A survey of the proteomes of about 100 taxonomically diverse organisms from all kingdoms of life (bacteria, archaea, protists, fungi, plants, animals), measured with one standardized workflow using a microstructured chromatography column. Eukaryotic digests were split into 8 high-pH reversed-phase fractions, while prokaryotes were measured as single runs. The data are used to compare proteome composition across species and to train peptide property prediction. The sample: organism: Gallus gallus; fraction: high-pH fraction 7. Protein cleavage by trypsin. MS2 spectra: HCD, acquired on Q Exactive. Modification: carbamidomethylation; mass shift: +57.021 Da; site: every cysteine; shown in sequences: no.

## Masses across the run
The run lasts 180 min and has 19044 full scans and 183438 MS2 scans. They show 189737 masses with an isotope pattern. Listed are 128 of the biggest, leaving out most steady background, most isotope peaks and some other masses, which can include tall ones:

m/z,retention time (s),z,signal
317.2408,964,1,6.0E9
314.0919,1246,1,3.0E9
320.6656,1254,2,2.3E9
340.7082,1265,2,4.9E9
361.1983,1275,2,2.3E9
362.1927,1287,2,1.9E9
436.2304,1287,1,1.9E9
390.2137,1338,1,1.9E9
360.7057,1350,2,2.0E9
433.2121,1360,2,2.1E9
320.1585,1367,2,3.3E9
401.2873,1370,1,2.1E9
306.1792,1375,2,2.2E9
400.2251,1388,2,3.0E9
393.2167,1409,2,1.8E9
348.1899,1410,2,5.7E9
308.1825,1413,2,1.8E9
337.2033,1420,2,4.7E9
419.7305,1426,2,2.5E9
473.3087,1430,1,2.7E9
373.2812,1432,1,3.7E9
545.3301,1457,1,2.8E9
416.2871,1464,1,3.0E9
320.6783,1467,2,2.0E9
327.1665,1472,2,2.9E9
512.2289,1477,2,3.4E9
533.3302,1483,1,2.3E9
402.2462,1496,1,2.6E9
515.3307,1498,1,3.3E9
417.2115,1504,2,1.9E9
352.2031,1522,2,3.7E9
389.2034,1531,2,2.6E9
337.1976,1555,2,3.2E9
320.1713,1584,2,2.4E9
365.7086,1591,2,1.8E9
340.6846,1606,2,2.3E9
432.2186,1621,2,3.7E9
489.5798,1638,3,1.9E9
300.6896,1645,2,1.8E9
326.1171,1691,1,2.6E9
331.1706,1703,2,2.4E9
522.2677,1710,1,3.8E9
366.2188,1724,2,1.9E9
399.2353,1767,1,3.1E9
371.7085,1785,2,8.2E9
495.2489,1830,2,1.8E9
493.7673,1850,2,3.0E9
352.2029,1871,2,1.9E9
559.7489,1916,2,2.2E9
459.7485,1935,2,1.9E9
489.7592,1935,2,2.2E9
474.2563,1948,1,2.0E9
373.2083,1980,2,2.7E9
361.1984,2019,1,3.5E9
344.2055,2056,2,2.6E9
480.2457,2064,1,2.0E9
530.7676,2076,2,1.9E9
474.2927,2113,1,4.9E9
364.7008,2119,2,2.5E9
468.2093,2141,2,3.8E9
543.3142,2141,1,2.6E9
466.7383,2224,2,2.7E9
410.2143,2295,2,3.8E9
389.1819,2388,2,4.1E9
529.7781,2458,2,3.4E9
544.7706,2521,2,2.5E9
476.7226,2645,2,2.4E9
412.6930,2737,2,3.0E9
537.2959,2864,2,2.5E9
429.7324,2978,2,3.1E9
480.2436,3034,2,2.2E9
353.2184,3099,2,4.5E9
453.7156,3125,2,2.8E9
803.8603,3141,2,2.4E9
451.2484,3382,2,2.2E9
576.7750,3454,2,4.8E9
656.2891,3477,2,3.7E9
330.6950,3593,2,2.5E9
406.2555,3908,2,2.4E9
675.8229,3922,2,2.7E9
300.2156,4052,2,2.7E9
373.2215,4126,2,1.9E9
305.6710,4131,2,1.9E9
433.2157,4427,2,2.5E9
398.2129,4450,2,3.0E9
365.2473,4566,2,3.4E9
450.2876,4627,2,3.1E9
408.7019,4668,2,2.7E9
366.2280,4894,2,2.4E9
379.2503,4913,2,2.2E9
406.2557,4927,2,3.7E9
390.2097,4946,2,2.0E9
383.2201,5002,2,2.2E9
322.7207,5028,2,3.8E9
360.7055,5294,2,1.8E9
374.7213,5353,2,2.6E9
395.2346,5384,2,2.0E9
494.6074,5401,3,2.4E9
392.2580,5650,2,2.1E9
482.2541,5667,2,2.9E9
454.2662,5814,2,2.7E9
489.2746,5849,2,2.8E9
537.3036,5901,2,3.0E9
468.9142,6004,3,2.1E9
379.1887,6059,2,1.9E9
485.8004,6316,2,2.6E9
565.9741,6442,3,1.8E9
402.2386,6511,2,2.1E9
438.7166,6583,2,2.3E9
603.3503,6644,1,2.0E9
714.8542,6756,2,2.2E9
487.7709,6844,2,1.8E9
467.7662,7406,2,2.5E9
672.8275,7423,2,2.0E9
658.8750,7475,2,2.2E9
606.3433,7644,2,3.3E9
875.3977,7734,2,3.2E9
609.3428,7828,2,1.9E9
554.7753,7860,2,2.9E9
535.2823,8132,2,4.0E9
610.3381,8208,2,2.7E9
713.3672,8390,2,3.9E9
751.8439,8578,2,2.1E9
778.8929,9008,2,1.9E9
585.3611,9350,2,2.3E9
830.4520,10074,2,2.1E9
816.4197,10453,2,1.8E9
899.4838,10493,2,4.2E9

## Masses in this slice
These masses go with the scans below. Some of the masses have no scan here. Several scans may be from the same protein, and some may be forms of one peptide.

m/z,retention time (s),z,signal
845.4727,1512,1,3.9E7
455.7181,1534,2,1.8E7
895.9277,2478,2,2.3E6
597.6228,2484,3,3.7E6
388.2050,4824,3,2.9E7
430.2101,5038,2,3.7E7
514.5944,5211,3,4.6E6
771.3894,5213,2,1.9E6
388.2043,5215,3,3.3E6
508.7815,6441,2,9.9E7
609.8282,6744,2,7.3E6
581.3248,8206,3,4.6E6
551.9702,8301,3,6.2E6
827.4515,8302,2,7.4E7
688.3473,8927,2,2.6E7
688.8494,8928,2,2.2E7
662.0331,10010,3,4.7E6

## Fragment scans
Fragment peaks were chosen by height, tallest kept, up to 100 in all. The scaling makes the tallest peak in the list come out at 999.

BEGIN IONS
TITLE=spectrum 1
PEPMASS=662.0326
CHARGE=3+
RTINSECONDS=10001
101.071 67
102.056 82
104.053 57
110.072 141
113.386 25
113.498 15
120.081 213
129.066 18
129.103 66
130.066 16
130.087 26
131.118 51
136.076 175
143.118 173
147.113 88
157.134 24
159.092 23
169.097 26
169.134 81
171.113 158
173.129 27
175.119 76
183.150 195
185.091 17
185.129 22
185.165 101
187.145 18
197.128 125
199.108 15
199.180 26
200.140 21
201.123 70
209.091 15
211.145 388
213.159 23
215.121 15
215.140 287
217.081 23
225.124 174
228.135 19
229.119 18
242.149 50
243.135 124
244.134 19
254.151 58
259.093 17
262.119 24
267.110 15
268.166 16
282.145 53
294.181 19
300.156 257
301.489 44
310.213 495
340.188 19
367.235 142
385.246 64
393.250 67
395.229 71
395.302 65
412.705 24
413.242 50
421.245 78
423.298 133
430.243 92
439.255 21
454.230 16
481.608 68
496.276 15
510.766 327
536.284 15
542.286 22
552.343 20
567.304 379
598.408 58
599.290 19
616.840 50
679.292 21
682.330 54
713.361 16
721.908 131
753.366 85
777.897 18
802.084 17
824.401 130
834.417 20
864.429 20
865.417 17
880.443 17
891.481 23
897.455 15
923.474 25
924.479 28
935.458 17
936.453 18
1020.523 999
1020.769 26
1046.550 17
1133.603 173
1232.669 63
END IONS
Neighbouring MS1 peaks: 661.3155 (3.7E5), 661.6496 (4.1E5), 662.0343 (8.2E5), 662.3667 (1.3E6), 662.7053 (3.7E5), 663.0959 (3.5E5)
Candidates:
* ELGLEPLVLPVAADHPASR (99%)
What each peak is: [(102.056, "a1"), (110.072, "imm H"), (143.118, "LG-CO internal"), (169.097, "PA internal"), (169.134, "PV-CO internal"), (171.113, "LG internal"), (175.119, "y1"), (183.150, "PL-CO internal"), (185.165, "LV-CO internal"), (197.128, "PV internal"), (211.145, "PL internal"), (213.159, "LV internal"), (215.140, "a2"), (225.124, "b2-H2O"), (242.149, "VAA internal"), (243.135, "b2"), (268.166, "PVA internal"), (282.145, "b3-H2O"), (300.156, "b3"), (310.213, "PLV internal"), (340.188, "LEP internal"), (385.246, "a4"), (395.229, "b4-H2O"), (412.705, "y8^2+"), (413.242, "b4"), (423.298, "PLVL internal"), (430.243, "y4"), (439.255, "EPLV internal"), (454.230, "PVAAD internal"), (510.766, "y10^2+"), (542.286, "b5"), (567.304, "y5"), (616.840, "y12^2+"), (682.330, "y6"), (721.908, "y14^2+"), (753.366, "y7"), (824.401, "y8"), (923.474, "y9"), (924.479, "y9 isotope"), (1020.523, "y10"), (1133.603, "y11"), (1232.669, "y12")]

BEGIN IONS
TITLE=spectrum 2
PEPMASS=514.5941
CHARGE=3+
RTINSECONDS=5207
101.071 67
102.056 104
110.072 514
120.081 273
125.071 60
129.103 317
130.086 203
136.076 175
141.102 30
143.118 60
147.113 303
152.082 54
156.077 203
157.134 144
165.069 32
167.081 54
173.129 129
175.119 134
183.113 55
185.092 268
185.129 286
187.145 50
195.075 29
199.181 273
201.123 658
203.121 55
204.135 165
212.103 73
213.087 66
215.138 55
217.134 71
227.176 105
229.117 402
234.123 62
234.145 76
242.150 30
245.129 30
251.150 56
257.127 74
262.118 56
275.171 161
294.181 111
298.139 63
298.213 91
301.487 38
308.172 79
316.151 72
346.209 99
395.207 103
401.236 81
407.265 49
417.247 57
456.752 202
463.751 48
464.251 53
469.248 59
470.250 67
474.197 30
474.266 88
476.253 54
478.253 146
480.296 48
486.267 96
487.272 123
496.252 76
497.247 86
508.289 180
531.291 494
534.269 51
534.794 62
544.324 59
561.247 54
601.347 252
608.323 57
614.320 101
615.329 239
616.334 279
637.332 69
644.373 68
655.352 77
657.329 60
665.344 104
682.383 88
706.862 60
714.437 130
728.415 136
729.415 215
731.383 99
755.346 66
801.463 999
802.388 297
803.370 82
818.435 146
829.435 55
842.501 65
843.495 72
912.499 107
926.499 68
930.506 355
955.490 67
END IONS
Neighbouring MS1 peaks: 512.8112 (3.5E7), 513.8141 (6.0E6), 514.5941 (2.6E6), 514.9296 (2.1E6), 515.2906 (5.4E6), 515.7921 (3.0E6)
Candidates:
* DPNFIHSSIGGAAAGK (99%)
What each peak is: [(110.072, "imm H"), (120.081, "imm F"), (129.103, "y1-H2O"), (130.086, "y1-NH3"), (147.113, "y1"), (185.092, "a2"), (195.075, "b2-H2O"), (204.135, "y2"), (213.087, "b2"), (257.127, "GGAA internal"), (275.171, "y3"), (346.209, "y4"), (417.247, "y5"), (469.248, "y11-H2O^2+"), (474.197, "b4"), (474.266, "y6"), (476.253, "y15^3+"), (478.253, "y11^2+"), (497.247, "b9-H2O^2+"), (531.291, "y7"), (534.794, "y12^2+"), (608.323, "y13^2+"), (644.373, "y8"), (665.344, "y14^2+"), (818.435, "y10"), (955.490, "y11")]
Probable co-eluting peptide: VESLGHIFK [z=2] - b2 229.117, y2 294.181, b3 316.151, y3 407.265, y4 544.324, y5 601.347, y7 801.463, y8 930.506

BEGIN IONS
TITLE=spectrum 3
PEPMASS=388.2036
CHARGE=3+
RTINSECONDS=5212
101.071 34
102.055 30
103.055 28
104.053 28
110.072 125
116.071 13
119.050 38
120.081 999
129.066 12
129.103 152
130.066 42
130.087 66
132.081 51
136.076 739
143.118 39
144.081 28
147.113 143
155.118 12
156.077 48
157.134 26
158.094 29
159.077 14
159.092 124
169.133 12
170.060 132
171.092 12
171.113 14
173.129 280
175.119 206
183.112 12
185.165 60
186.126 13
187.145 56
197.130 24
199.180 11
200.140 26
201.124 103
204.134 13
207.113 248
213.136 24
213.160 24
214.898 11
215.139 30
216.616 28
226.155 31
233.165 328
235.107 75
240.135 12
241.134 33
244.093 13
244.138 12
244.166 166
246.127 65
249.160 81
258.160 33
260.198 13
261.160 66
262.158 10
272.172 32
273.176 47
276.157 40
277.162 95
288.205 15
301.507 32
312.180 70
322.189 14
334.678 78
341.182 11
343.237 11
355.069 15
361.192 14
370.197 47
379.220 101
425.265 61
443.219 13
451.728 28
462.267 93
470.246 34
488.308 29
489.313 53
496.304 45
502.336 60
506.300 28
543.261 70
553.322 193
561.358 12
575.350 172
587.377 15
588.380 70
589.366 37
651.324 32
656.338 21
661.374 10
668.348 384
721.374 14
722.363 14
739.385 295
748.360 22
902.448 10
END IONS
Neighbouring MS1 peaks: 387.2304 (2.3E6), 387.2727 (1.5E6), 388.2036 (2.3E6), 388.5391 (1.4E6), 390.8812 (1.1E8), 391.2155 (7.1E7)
Candidates:
* FLYAN[Deamidated]GALHR (99%)
What each peak is: [(101.071, "GA-CO internal"), (110.072, "imm H"), (120.081, "imm F"), (129.066, "GA internal"), (136.076, "imm Y"), (158.094, "y1-NH3"), (175.119, "y1"), (207.113, "YA-CO internal"), (213.136, "y3^2+"), (233.165, "a2"), (235.107, "YA internal"), (244.093, "AN[Deamidated]G internal"), (261.160, "b2"), (277.162, "y5^2+"), (312.180, "y2"), (322.189, "ALH internal"), (334.678, "y6^2+"), (370.197, "y7^2+"), (425.265, "y3"), (443.219, "y8-NH3^2+"), (451.728, "y8^2+"), (496.304, "y4"), (553.322, "y5"), (651.324, "y6-NH3"), (668.348, "y6"), (722.363, "y7-NH3"), (739.385, "y7"), (902.448, "y8")]

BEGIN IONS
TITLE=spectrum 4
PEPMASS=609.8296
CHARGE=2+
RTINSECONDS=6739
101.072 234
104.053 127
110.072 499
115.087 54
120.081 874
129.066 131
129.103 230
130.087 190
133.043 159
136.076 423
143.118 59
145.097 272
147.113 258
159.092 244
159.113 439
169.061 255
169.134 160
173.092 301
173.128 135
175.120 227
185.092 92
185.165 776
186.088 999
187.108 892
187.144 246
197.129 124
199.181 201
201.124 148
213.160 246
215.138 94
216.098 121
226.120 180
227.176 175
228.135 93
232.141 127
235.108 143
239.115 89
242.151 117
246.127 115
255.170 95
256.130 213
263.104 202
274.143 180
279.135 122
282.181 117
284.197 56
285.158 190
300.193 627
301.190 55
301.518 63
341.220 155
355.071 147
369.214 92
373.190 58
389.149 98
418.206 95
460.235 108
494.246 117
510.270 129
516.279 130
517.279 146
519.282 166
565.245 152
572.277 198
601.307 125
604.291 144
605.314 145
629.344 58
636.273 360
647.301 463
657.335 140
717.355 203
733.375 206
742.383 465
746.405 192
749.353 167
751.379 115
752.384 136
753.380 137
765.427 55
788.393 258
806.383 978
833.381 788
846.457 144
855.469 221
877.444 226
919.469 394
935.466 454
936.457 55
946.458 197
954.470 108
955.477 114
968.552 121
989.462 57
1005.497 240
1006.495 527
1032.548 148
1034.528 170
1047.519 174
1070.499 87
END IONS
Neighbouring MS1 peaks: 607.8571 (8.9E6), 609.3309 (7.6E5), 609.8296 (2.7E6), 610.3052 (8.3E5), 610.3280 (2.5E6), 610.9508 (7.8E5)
Candidates:
* SVLLGLAM[Oxidation]GEGR (99%)
What each peak is: [(104.053, "imm M"), (159.113, "a2"), (175.120, "y1"), (187.108, "b2"), (232.141, "y2"), (242.151, "GLA internal"), (282.181, "b3-H2O"), (284.197, "LLG internal"), (300.193, "b3"), (418.206, "y4"), (460.235, "y9^2+"), (565.245, "y5"), (572.277, "y6-CH4SO"), (601.307, "precursor-NH3^2+"), (636.273, "y6"), (742.383, "y8-CH4SO"), (749.353, "y7"), (806.383, "y8"), (855.469, "y9-CH4SO"), (919.469, "y9"), (968.552, "y10-CH4SO"), (1032.548, "y10")]

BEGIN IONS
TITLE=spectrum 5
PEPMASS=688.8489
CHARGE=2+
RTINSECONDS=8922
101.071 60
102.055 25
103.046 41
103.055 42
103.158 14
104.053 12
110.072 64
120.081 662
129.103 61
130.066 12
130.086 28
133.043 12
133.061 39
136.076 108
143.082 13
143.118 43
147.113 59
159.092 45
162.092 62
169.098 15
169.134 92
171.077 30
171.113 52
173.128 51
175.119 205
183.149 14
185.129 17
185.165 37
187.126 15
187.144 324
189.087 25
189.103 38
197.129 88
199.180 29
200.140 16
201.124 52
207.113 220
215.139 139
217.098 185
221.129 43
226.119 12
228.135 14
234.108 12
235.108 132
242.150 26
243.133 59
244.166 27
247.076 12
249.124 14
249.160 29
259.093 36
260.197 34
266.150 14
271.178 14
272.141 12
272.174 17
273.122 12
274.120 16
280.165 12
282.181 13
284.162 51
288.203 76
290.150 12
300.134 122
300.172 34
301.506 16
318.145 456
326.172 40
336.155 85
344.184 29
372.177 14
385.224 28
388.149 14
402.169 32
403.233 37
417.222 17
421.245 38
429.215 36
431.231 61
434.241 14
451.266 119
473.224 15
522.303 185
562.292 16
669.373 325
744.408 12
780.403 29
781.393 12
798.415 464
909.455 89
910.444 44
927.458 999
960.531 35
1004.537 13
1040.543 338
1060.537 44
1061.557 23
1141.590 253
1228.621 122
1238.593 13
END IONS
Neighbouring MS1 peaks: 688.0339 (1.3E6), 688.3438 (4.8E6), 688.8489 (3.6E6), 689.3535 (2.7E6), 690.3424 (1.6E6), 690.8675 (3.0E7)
Candidates:
* FSTIEEFAYIR as its M+1 isotope (99%)
What each peak is: [(102.055, "imm E"), (120.081, "imm F"), (136.076, "imm Y"), (171.077, "ST-H2O internal"), (175.119, "y1"), (187.144, "TI-CO internal"), (189.087, "ST internal"), (197.129, "TI-H2O internal"), (207.113, "a2"), (215.139, "TI internal"), (217.098, "b2-H2O"), (235.108, "b2"), (243.133, "IE internal"), (259.093, "EE internal"), (271.178, "y2-NH3"), (288.203, "y2"), (318.145, "b3-H2O"), (326.172, "TIE-H2O internal"), (336.155, "b3"), (344.184, "TIE internal"), (372.177, "IEE internal"), (431.231, "b4-H2O"), (434.241, "y3-NH3"), (451.266, "y3"), (473.224, "TIEE internal"), (522.303, "y4"), (562.292, "y9-H2O^2+"), (669.373, "y5"), (780.403, "y6-H2O"), (781.393, "y6-NH3"), (798.415, "y6"), (909.455, "y7-H2O"), (927.458, "y7"), (1040.543, "y8"), (1141.590, "y9"), (1228.621, "y10")]

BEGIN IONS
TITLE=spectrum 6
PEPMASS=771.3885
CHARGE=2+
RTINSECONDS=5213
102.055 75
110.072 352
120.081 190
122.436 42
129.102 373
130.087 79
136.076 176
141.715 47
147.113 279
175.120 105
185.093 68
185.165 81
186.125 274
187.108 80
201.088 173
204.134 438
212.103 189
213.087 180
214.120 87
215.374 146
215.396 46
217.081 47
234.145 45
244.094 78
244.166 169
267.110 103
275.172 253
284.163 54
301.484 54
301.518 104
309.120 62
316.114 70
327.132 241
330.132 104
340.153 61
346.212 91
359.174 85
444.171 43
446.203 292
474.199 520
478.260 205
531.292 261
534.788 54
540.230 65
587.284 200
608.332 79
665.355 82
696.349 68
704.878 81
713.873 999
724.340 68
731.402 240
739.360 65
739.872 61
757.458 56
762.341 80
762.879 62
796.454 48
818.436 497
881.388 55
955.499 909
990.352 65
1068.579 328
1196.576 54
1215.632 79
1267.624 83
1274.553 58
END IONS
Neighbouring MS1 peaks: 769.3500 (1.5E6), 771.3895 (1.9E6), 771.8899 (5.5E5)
Same neutral mass as scan 2, at another charge and at about the same time. Recurring here: that scan's y4, y7, y10, y11, y11^2+, y12^2+, y13^2+ and y14^2+.
Candidates:
* DPNFIHSSIGGAAAGK (99%)
What each peak is: [(110.072, "imm H"), (120.081, "imm F"), (129.102, "y1-H2O"), (130.087, "y1-NH3"), (147.113, "y1"), (185.093, "a2"), (186.125, "y2-H2O"), (187.108, "y2-NH3"), (204.134, "y2"), (212.103, "PN internal"), (213.087, "b2"), (214.120, "AAA internal"), (275.172, "y3"), (309.120, "b3-H2O"), (327.132, "b3"), (346.212, "y4"), (359.174, "PNF internal"), (446.203, "a4"), (474.199, "b4"), (478.260, "y11^2+"), (531.292, "y7"), (534.788, "y12^2+"), (587.284, "b5"), (608.332, "y13^2+"), (665.355, "y14^2+"), (696.349, "a6"), (704.878, "y15-H2O^2+"), (713.873, "y15^2+"), (724.340, "b6"), (731.402, "y9"), (762.879, "precursor-NH3^2+"), (818.436, "y10"), (881.388, "b8-NH3"), (955.499, "y11"), (1068.579, "y12"), (1196.576, "b12"), (1215.632, "y13"), (1267.624, "b13")]

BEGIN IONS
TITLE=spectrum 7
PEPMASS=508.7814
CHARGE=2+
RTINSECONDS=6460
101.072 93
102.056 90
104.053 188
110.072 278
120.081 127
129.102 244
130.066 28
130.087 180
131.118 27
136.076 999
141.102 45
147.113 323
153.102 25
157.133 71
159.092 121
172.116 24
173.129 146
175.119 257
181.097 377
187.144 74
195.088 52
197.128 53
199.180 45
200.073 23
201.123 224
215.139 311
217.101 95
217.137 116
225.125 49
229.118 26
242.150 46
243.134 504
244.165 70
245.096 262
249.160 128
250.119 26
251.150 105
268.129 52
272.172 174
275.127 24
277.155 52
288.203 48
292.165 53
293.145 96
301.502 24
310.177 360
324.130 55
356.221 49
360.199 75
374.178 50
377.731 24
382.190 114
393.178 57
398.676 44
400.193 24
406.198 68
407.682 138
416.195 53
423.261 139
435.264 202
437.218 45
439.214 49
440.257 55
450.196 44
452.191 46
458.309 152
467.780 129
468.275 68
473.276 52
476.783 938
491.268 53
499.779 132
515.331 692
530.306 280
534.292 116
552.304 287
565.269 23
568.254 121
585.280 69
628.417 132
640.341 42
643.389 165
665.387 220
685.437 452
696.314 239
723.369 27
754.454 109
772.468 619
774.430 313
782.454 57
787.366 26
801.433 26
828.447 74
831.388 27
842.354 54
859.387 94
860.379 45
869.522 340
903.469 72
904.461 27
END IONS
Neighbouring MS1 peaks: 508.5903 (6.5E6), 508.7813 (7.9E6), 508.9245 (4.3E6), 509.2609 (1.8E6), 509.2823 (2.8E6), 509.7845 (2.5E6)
Candidates:
* M[Oxidation]PSGLGGLLR (99%)
What each peak is: [(104.053, "imm M"), (175.119, "y1"), (181.097, "b2-CH4SO"), (217.101, "a2"), (245.096, "b2"), (268.129, "b3-CH4SO"), (288.203, "y2"), (377.731, "y8-H2O^2+"), (435.264, "y9^2+"), (458.309, "y4"), (476.783, "precursor-CH4SO^2+"), (499.779, "precursor-H2O^2+"), (515.331, "y5"), (628.417, "y6"), (685.437, "y7"), (754.454, "y8-H2O"), (772.468, "y8"), (869.522, "y9")]

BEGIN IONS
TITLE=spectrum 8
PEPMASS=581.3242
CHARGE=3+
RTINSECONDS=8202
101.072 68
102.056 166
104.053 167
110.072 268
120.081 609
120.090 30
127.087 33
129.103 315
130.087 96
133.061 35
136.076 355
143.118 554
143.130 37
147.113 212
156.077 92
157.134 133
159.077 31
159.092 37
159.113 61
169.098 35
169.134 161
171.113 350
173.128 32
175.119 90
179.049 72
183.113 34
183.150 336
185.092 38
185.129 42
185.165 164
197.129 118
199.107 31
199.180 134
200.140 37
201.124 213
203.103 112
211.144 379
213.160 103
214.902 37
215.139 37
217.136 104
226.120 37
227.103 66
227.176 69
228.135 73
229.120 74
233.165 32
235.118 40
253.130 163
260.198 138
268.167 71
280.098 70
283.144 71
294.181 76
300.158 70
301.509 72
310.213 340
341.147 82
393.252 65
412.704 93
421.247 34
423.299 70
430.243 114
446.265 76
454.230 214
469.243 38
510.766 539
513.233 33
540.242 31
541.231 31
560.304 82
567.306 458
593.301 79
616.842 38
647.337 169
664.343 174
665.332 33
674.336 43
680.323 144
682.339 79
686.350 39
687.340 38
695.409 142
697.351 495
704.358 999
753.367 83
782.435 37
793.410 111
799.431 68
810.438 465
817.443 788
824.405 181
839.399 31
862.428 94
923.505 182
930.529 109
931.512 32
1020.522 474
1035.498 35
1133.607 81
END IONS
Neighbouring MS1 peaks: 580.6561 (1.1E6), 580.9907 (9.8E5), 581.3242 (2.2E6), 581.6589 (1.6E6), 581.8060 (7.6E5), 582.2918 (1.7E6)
Against scan 1, the neutral mass is about 242.13 Da lighter. Recurring here: scan 1's y5, y7, y8, y8^2+, y10, y10^2+, y11 and y12^2+. Moved by the same mass: scan 1's b4 to 171.113 (b2 here), b5 to 300.158 (b3 here).
Candidates:
* GLEPLVLPVAADHPASR (99%)
What each peak is: [(102.056, "imm E"), (110.072, "imm H"), (143.118, "a2"), (171.113, "b2"), (175.119, "y1"), (268.167, "PVA internal"), (300.158, "b3"), (310.213, "PLV internal"), (412.704, "y8^2+"), (423.299, "PLVL internal"), (430.243, "y4"), (454.230, "PVAAD internal"), (510.766, "y10^2+"), (567.306, "y5"), (616.842, "y12^2+"), (753.367, "y7"), (824.405, "y8"), (1020.522, "y10"), (1133.607, "y11")]

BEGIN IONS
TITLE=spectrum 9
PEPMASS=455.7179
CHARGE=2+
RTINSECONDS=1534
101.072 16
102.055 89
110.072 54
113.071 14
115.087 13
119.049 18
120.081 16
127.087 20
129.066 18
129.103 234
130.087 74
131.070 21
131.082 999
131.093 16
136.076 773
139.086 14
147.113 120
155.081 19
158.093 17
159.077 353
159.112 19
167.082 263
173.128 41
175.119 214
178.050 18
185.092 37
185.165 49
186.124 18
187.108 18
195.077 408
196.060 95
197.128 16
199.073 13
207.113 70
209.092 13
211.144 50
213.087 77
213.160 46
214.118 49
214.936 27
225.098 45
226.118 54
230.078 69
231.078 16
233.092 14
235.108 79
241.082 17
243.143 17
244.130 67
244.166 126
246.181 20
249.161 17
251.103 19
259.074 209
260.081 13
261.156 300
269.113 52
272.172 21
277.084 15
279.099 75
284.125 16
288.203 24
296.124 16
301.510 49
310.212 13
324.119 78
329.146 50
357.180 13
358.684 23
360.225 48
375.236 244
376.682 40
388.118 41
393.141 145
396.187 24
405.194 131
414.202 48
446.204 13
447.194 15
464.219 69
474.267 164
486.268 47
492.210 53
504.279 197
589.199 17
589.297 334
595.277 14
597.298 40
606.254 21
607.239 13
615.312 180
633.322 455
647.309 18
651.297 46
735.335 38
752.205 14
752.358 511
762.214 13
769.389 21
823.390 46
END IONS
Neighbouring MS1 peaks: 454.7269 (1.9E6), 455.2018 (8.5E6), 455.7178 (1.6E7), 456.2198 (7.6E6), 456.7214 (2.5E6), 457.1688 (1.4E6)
Candidates:
* SAYDNVNK (99%)
What each peak is: [(129.103, "y1-H2O"), (130.087, "y1-NH3"), (131.082, "a2"), (136.076, "imm Y"), (147.113, "y1"), (159.077, "b2"), (186.124, "NV-CO internal"), (207.113, "AY-CO internal"), (214.118, "NV internal"), (230.078, "DN internal"), (235.108, "AY internal"), (244.130, "y2-NH3"), (251.103, "YD-CO internal"), (261.156, "y2"), (279.099, "YD internal"), (329.146, "DNV internal"), (360.225, "y3"), (376.682, "y6^2+"), (393.141, "YDN internal"), (474.267, "y4"), (492.210, "YDNV internal"), (589.297, "y5"), (735.335, "y6-NH3"), (752.358, "y6"), (823.390, "y7")]

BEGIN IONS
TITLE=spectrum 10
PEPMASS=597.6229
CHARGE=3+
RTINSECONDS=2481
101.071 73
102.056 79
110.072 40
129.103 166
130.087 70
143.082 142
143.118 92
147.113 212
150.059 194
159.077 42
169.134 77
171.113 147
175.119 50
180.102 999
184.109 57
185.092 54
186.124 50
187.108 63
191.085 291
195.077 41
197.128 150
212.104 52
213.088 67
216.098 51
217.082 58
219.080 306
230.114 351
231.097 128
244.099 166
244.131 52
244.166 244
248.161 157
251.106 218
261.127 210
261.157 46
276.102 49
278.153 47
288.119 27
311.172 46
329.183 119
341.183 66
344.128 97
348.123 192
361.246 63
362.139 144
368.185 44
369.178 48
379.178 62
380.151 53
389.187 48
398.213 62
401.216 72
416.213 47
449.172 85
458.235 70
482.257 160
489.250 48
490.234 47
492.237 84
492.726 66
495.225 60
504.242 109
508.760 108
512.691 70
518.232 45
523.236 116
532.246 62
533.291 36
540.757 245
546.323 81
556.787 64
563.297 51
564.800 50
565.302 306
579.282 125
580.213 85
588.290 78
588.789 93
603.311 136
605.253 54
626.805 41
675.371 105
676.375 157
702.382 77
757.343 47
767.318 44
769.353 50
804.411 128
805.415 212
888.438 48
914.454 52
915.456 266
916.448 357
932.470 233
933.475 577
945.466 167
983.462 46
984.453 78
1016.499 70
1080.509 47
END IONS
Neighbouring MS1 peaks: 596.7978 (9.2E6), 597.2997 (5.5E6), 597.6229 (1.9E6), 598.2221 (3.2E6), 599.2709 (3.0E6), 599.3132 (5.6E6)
Candidates:
* VAASSGSQSAGGEVVNENK (90%)
What each peak is: [(101.071, "imm Q"), (102.056, "imm E"), (129.103, "y1-H2O"), (130.087, "y1-NH3"), (143.118, "a2"), (147.113, "y1"), (171.113, "b2"), (244.131, "y2-NH3"), (261.157, "y2"), (311.172, "b4-H2O"), (329.183, "b4"), (416.213, "b5"), (504.242, "y4"), (508.760, "y10^2+"), (603.311, "y5"), (702.382, "y6"), (757.343, "b9-H2O"), (888.438, "y8"), (945.466, "y9"), (1016.499, "y10")]
Probable co-eluting peptide: LM[Oxidation]QEEGQLTK [z=2] - y2 248.161, b2 261.127, y3 361.246, b3 389.187, b4 518.232, y5 546.323, y6 675.371, y7 804.411, y8 932.470

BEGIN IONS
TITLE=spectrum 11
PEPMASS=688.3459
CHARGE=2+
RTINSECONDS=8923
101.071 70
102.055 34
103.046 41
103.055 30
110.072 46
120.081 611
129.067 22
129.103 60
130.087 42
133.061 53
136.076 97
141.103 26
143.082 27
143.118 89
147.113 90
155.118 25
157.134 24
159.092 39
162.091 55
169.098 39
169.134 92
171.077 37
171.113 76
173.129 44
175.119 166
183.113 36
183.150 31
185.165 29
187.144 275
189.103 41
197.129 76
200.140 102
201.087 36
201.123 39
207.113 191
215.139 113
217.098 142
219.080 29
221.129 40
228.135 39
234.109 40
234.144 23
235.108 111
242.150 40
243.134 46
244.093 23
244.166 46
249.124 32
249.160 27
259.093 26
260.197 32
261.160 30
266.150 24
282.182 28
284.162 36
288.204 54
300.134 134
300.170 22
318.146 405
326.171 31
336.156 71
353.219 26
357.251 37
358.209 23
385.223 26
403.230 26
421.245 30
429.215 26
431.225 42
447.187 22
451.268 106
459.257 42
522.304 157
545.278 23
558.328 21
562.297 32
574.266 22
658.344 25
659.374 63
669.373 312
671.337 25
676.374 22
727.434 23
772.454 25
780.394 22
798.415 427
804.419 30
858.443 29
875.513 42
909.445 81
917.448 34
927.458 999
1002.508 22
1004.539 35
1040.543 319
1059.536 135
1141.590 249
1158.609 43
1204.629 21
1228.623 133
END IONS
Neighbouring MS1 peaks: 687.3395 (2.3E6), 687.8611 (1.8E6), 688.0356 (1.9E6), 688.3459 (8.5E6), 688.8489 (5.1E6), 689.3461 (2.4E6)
Candidates:
* FSTIEEFAYIR (99%)
What each peak is: [(102.055, "imm E"), (120.081, "imm F"), (136.076, "imm Y"), (175.119, "y1"), (187.144, "TI-CO internal"), (197.129, "TI-H2O internal"), (207.113, "a2"), (215.139, "TI internal"), (217.098, "b2-H2O"), (235.108, "b2"), (243.134, "IE internal"), (259.093, "EE internal"), (288.204, "y2"), (318.146, "b3-H2O"), (336.156, "b3"), (431.225, "b4-H2O"), (451.268, "y3"), (522.304, "y4"), (562.297, "y9-H2O^2+"), (669.373, "y5"), (798.415, "y6"), (909.445, "y7-H2O"), (927.458, "y7"), (1040.543, "y8"), (1141.590, "y9"), (1228.623, "y10")]
Probable co-eluting peptide: FTASVGIQVVGDDLTVTNPK [z=3] - y1 147.113, y2 244.166, b2 249.124, y3 358.209, y4 459.257, y5 558.328, y6 659.374, y7 772.454, y9 1002.508, y10 1059.536, y11 1158.609

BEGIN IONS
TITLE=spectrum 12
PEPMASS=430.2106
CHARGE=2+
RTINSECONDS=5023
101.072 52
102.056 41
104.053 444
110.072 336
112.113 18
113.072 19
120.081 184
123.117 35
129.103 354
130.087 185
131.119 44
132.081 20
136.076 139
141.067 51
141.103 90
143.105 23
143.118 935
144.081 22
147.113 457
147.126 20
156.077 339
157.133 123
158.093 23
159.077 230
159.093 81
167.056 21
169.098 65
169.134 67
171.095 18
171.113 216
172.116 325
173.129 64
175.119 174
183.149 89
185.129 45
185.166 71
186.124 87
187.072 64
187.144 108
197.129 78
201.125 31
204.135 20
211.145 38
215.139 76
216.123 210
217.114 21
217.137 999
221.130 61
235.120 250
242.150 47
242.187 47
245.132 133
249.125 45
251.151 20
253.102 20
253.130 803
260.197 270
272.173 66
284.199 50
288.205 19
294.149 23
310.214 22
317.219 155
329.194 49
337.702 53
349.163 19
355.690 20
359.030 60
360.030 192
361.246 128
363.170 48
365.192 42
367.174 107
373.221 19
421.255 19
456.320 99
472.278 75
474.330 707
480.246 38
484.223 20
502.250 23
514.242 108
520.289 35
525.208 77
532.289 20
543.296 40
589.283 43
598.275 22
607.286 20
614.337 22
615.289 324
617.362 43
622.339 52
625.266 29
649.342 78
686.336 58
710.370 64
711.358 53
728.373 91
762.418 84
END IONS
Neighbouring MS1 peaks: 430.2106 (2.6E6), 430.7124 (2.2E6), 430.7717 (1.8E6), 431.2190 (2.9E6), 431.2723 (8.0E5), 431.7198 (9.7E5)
Candidates:
* MLTFNPH (99%)
What each peak is: [(104.053, "imm M"), (110.072, "imm H"), (120.081, "imm F"), (156.077, "y1"), (217.137, "a2"), (235.120, "y2-H2O"), (245.132, "b2"), (253.130, "y2"), (349.163, "y3-H2O"), (363.170, "TFN internal"), (367.174, "y3"), (514.242, "y4"), (589.283, "b5-H2O"), (607.286, "b5"), (615.289, "y5"), (686.336, "b6-H2O"), (710.370, "y6-H2O"), (728.373, "y6")]

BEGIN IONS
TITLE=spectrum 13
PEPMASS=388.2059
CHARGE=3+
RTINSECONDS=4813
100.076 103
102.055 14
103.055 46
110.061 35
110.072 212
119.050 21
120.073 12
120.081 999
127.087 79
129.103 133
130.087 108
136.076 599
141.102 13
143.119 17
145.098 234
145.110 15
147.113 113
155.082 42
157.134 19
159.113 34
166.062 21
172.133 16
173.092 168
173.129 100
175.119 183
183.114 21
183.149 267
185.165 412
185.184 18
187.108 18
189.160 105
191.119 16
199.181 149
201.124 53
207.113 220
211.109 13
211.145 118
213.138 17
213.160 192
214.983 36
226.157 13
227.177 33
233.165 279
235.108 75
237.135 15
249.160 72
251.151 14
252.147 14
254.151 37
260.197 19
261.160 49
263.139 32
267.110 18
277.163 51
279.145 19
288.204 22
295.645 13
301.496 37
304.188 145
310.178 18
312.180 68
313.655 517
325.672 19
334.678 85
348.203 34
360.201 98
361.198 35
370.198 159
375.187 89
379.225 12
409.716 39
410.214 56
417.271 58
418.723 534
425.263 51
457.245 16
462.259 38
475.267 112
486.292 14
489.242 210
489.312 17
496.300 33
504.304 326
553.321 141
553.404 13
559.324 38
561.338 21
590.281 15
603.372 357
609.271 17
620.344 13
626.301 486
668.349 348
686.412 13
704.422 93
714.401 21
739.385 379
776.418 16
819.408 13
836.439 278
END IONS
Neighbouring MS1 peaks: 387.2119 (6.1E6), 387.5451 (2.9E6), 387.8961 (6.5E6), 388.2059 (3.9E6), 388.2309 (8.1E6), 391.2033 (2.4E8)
Same precursor as scan 3, but 7 min earlier. Shared peaks include scan 3's y3^2+, y4, y5, y5^2+, y6, y6^2+, y7 and y7^2+.
Candidates:
* FLYAN[Deamidated]GALHR (99%)
What each peak is: [(110.072, "imm H"), (120.081, "imm F"), (136.076, "imm Y"), (175.119, "y1"), (213.138, "y3^2+"), (233.165, "a2"), (261.160, "b2"), (277.163, "y5^2+"), (312.180, "y2"), (334.678, "y6^2+"), (370.198, "y7^2+"), (425.263, "y3"), (496.300, "y4"), (553.321, "y5"), (668.349, "y6"), (739.385, "y7")]

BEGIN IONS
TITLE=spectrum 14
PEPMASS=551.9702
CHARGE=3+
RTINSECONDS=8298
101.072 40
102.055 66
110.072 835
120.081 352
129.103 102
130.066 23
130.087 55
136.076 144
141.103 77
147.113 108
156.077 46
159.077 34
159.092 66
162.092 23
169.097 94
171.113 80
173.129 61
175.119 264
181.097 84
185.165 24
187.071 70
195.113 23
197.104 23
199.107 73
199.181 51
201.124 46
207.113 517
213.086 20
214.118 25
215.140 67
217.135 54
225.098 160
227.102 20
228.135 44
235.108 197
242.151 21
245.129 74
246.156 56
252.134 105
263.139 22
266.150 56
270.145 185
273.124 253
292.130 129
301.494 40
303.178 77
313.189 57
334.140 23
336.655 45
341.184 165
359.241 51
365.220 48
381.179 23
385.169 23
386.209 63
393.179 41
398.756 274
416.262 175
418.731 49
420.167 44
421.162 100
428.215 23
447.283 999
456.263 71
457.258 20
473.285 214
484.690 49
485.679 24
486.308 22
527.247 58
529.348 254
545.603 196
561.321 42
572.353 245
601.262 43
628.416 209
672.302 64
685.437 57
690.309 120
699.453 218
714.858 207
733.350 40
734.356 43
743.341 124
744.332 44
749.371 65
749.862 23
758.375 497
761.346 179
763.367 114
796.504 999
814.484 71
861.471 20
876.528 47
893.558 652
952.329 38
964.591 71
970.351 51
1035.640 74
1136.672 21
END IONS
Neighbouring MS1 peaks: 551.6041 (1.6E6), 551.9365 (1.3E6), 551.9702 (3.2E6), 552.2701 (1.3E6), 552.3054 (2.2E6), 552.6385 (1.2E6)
Candidates:
* SFGEPTAAPPAVLLQR (99%)
What each peak is: [(101.072, "imm Q"), (102.055, "imm E"), (120.081, "imm F"), (141.103, "AP-CO internal"), (159.077, "GE-CO internal"), (169.097, "AP internal"), (171.113, "AV internal"), (175.119, "y1"), (181.097, "PT-H2O internal"), (187.071, "GE internal"), (195.113, "PP internal"), (199.107, "PT internal"), (207.113, "a2"), (227.102, "EP internal"), (235.108, "b2"), (242.151, "LQ internal"), (252.134, "PTA-H2O internal"), (266.150, "APP internal"), (270.145, "PTA internal"), (292.130, "b3"), (303.178, "y2"), (334.140, "FGE internal"), (341.184, "PTAA internal"), (365.220, "PPAV internal"), (398.756, "y7^2+"), (416.262, "y3"), (447.283, "y8^2+"), (529.348, "y4"), (601.262, "b6-H2O"), (628.416, "y5"), (672.302, "b7-H2O"), (690.309, "b7"), (699.453, "y6"), (733.350, "a8"), (743.341, "b8-H2O"), (761.346, "b8"), (796.504, "y7"), (876.528, "y8-NH3"), (893.558, "y8"), (964.591, "y9"), (1035.640, "y10"), (1136.672, "y11")]

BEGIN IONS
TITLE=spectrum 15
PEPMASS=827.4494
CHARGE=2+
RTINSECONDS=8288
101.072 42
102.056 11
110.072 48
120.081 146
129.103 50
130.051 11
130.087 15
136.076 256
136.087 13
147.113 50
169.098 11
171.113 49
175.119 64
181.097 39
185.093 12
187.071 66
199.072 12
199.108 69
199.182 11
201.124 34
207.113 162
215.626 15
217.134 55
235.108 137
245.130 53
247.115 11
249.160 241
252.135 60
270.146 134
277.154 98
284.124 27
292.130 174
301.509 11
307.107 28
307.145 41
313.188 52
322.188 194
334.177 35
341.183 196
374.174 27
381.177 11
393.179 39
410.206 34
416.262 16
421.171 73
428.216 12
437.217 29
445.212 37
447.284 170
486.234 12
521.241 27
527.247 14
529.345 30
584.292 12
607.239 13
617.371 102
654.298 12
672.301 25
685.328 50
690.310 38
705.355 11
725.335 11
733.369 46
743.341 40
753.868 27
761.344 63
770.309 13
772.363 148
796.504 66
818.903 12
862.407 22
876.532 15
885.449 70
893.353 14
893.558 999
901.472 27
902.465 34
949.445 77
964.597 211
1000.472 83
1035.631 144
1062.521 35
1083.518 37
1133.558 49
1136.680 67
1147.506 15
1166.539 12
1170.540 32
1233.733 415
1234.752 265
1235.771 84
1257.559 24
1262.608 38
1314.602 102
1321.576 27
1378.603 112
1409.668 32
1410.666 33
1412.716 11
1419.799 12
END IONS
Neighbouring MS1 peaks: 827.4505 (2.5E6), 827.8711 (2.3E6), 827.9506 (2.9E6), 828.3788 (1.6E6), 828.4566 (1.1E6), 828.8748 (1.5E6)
The same neutral mass as scan 14, at another charge and at about the same time. Shared peaks include that scan's y3, y4, y7, y8, y8^2+, y9, y10 and y11.
Candidates:
* SFGEPTAAPPAVLLQR (99%)
What each peak is: [(101.072, "imm Q"), (102.056, "imm E"), (120.081, "imm F"), (169.098, "AP internal"), (171.113, "AV internal"), (175.119, "y1"), (181.097, "PT-H2O internal"), (187.071, "GE internal"), (199.108, "PT internal"), (207.113, "a2"), (235.108, "b2"), (252.135, "PTA-H2O internal"), (270.146, "PTA internal"), (284.124, "GEP internal"), (292.130, "b3"), (341.183, "PTAA internal"), (393.179, "a4"), (416.262, "y3"), (421.171, "b4"), (447.284, "y8^2+"), (529.345, "y4"), (617.371, "y12^2+"), (672.301, "b7-H2O"), (690.310, "b7"), (743.341, "b8-H2O"), (761.344, "b8"), (796.504, "y7"), (876.532, "y8-NH3"), (893.558, "y8"), (964.597, "y9"), (1035.631, "y10"), (1136.680, "y11"), (1233.733, "y12"), (1419.799, "y14")]
Probable co-eluting peptide: YLGSSM[Oxidation]DLSTFDFR [z=2] - b2 277.154, y2 322.188, b3 334.177, y3 437.217, y5 685.328, b7 770.309, y6 772.363, y7 885.449, y8 1000.472, y9 1147.506, y11 1321.576, y12 1378.603

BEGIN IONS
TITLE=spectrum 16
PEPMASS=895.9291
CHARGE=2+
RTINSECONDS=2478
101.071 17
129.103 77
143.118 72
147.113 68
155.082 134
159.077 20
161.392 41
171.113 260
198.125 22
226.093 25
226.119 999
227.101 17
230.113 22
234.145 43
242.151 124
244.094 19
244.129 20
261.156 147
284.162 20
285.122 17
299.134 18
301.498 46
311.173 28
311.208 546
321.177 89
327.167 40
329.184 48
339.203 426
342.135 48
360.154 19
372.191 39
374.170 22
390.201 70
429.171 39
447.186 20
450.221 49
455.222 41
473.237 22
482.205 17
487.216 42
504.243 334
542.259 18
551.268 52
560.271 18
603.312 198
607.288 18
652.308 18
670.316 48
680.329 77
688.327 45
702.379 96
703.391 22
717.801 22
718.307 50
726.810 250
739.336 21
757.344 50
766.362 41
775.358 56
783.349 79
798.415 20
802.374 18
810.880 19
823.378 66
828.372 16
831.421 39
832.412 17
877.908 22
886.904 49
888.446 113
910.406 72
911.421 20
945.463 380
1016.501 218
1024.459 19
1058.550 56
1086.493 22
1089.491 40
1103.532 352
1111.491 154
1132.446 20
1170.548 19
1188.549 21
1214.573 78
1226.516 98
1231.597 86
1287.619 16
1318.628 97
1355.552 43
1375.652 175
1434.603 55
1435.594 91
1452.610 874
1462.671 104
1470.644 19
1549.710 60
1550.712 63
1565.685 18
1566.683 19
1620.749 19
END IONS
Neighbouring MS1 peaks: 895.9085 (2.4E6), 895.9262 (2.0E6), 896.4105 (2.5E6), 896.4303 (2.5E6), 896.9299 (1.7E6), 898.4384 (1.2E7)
Same neutral mass as scan 10, at another charge and at about the same time. Recurring here: that scan's y1, y2, y4, y5, y6, y8, y9 and y10.
Candidates:
* VAASSGSQSAGGEVVNENK (99%)
What each peak is: [(101.071, "imm Q"), (129.103, "y1-H2O"), (143.118, "a2"), (147.113, "y1"), (159.077, "AS internal"), (171.113, "b2"), (230.113, "AAS internal"), (242.151, "b3"), (244.094, "NE internal"), (244.129, "y2-NH3"), (261.156, "y2"), (311.173, "b4-H2O"), (329.184, "b4"), (360.154, "SGSQ internal"), (372.191, "y3-H2O"), (374.170, "SQSA internal"), (390.201, "y3"), (455.222, "b6-H2O"), (473.237, "b6"), (487.216, "y4-NH3"), (504.243, "y4"), (542.259, "b7-H2O"), (560.271, "b7"), (603.312, "y5"), (607.288, "y12-H2O^2+"), (670.316, "b8-H2O"), (688.327, "b8"), (702.379, "y6"), (757.344, "b9-H2O"), (766.362, "y16-H2O^2+"), (775.358, "b9"), (802.374, "y17-NH3^2+"), (810.880, "y17^2+"), (831.421, "y7"), (888.446, "y8"), (945.463, "y9"), (1016.501, "y10"), (1089.491, "b13"), (1103.532, "y11"), (1170.548, "b14-H2O"), (1188.549, "b14"), (1214.573, "y12-NH3"), (1231.597, "y12"), (1287.619, "b15"), (1318.628, "y13"), (1375.652, "y14"), (1462.671, "y15"), (1549.710, "y16"), (1550.712, "y16 isotope"), (1620.749, "y17")]

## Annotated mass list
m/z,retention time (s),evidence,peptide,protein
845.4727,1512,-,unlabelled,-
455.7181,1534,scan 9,SAYDNVNK,MAPK1
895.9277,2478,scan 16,VAASSGSQSAGGEVVNENK,INO80C
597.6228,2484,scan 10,VAASSGSQSAGGEVVNENK,INO80C
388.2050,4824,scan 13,FLYAN[Deamidated]GALHR,PPOX
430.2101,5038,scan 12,MLTFNPH,MAPK1 (or a close relative)
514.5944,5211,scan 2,DPNFIHSSIGGAAAGK,INO80C
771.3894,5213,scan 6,DPNFIHSSIGGAAAGK,INO80C
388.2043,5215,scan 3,FLYAN[Deamidated]GALHR,PPOX
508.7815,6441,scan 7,M[Oxidation]PSGLGGLLR,PPOX
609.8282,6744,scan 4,SVLLGLAM[Oxidation]GEGR,PPOX
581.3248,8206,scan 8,GLEPLVLPVAADHPASR,PPOX
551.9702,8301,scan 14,SFGEPTAAPPAVLLQR,PPOX
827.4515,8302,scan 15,SFGEPTAAPPAVLLQR,PPOX
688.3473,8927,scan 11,FSTIEEFAYIR,INO80C
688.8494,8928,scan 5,FSTIEEFAYIR as its M+1 isotope,INO80C
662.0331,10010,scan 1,ELGLEPLVLPVAADHPASR,PPOX

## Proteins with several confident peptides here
- Scans 1, 3, 4, 7, 8, 13, 14 and 15: 6 peptides of Protoporphyrinogen oxidase (PPOX, A0A8V1AGW8). These scans cover residues 77-95, 98-117, 196-207 and 379-394 of its 475 residues.
- Scans 2, 5, 6, 10, 11 and 16: 3 peptides of INO80 complex subunit C (INO80C, A0A3Q2U931). These scans cover residues 38-56, 78-93 and 154-164 of its 185 residues.
- Scans 9 and 12: 2 peptides of Mitogen-activated protein kinase 1 (MAPK1, P46196, Bos taurus). These scans cover residues 41-48 and 293-299 of its 360 residues. 1 of the peptides could also come from a close relative.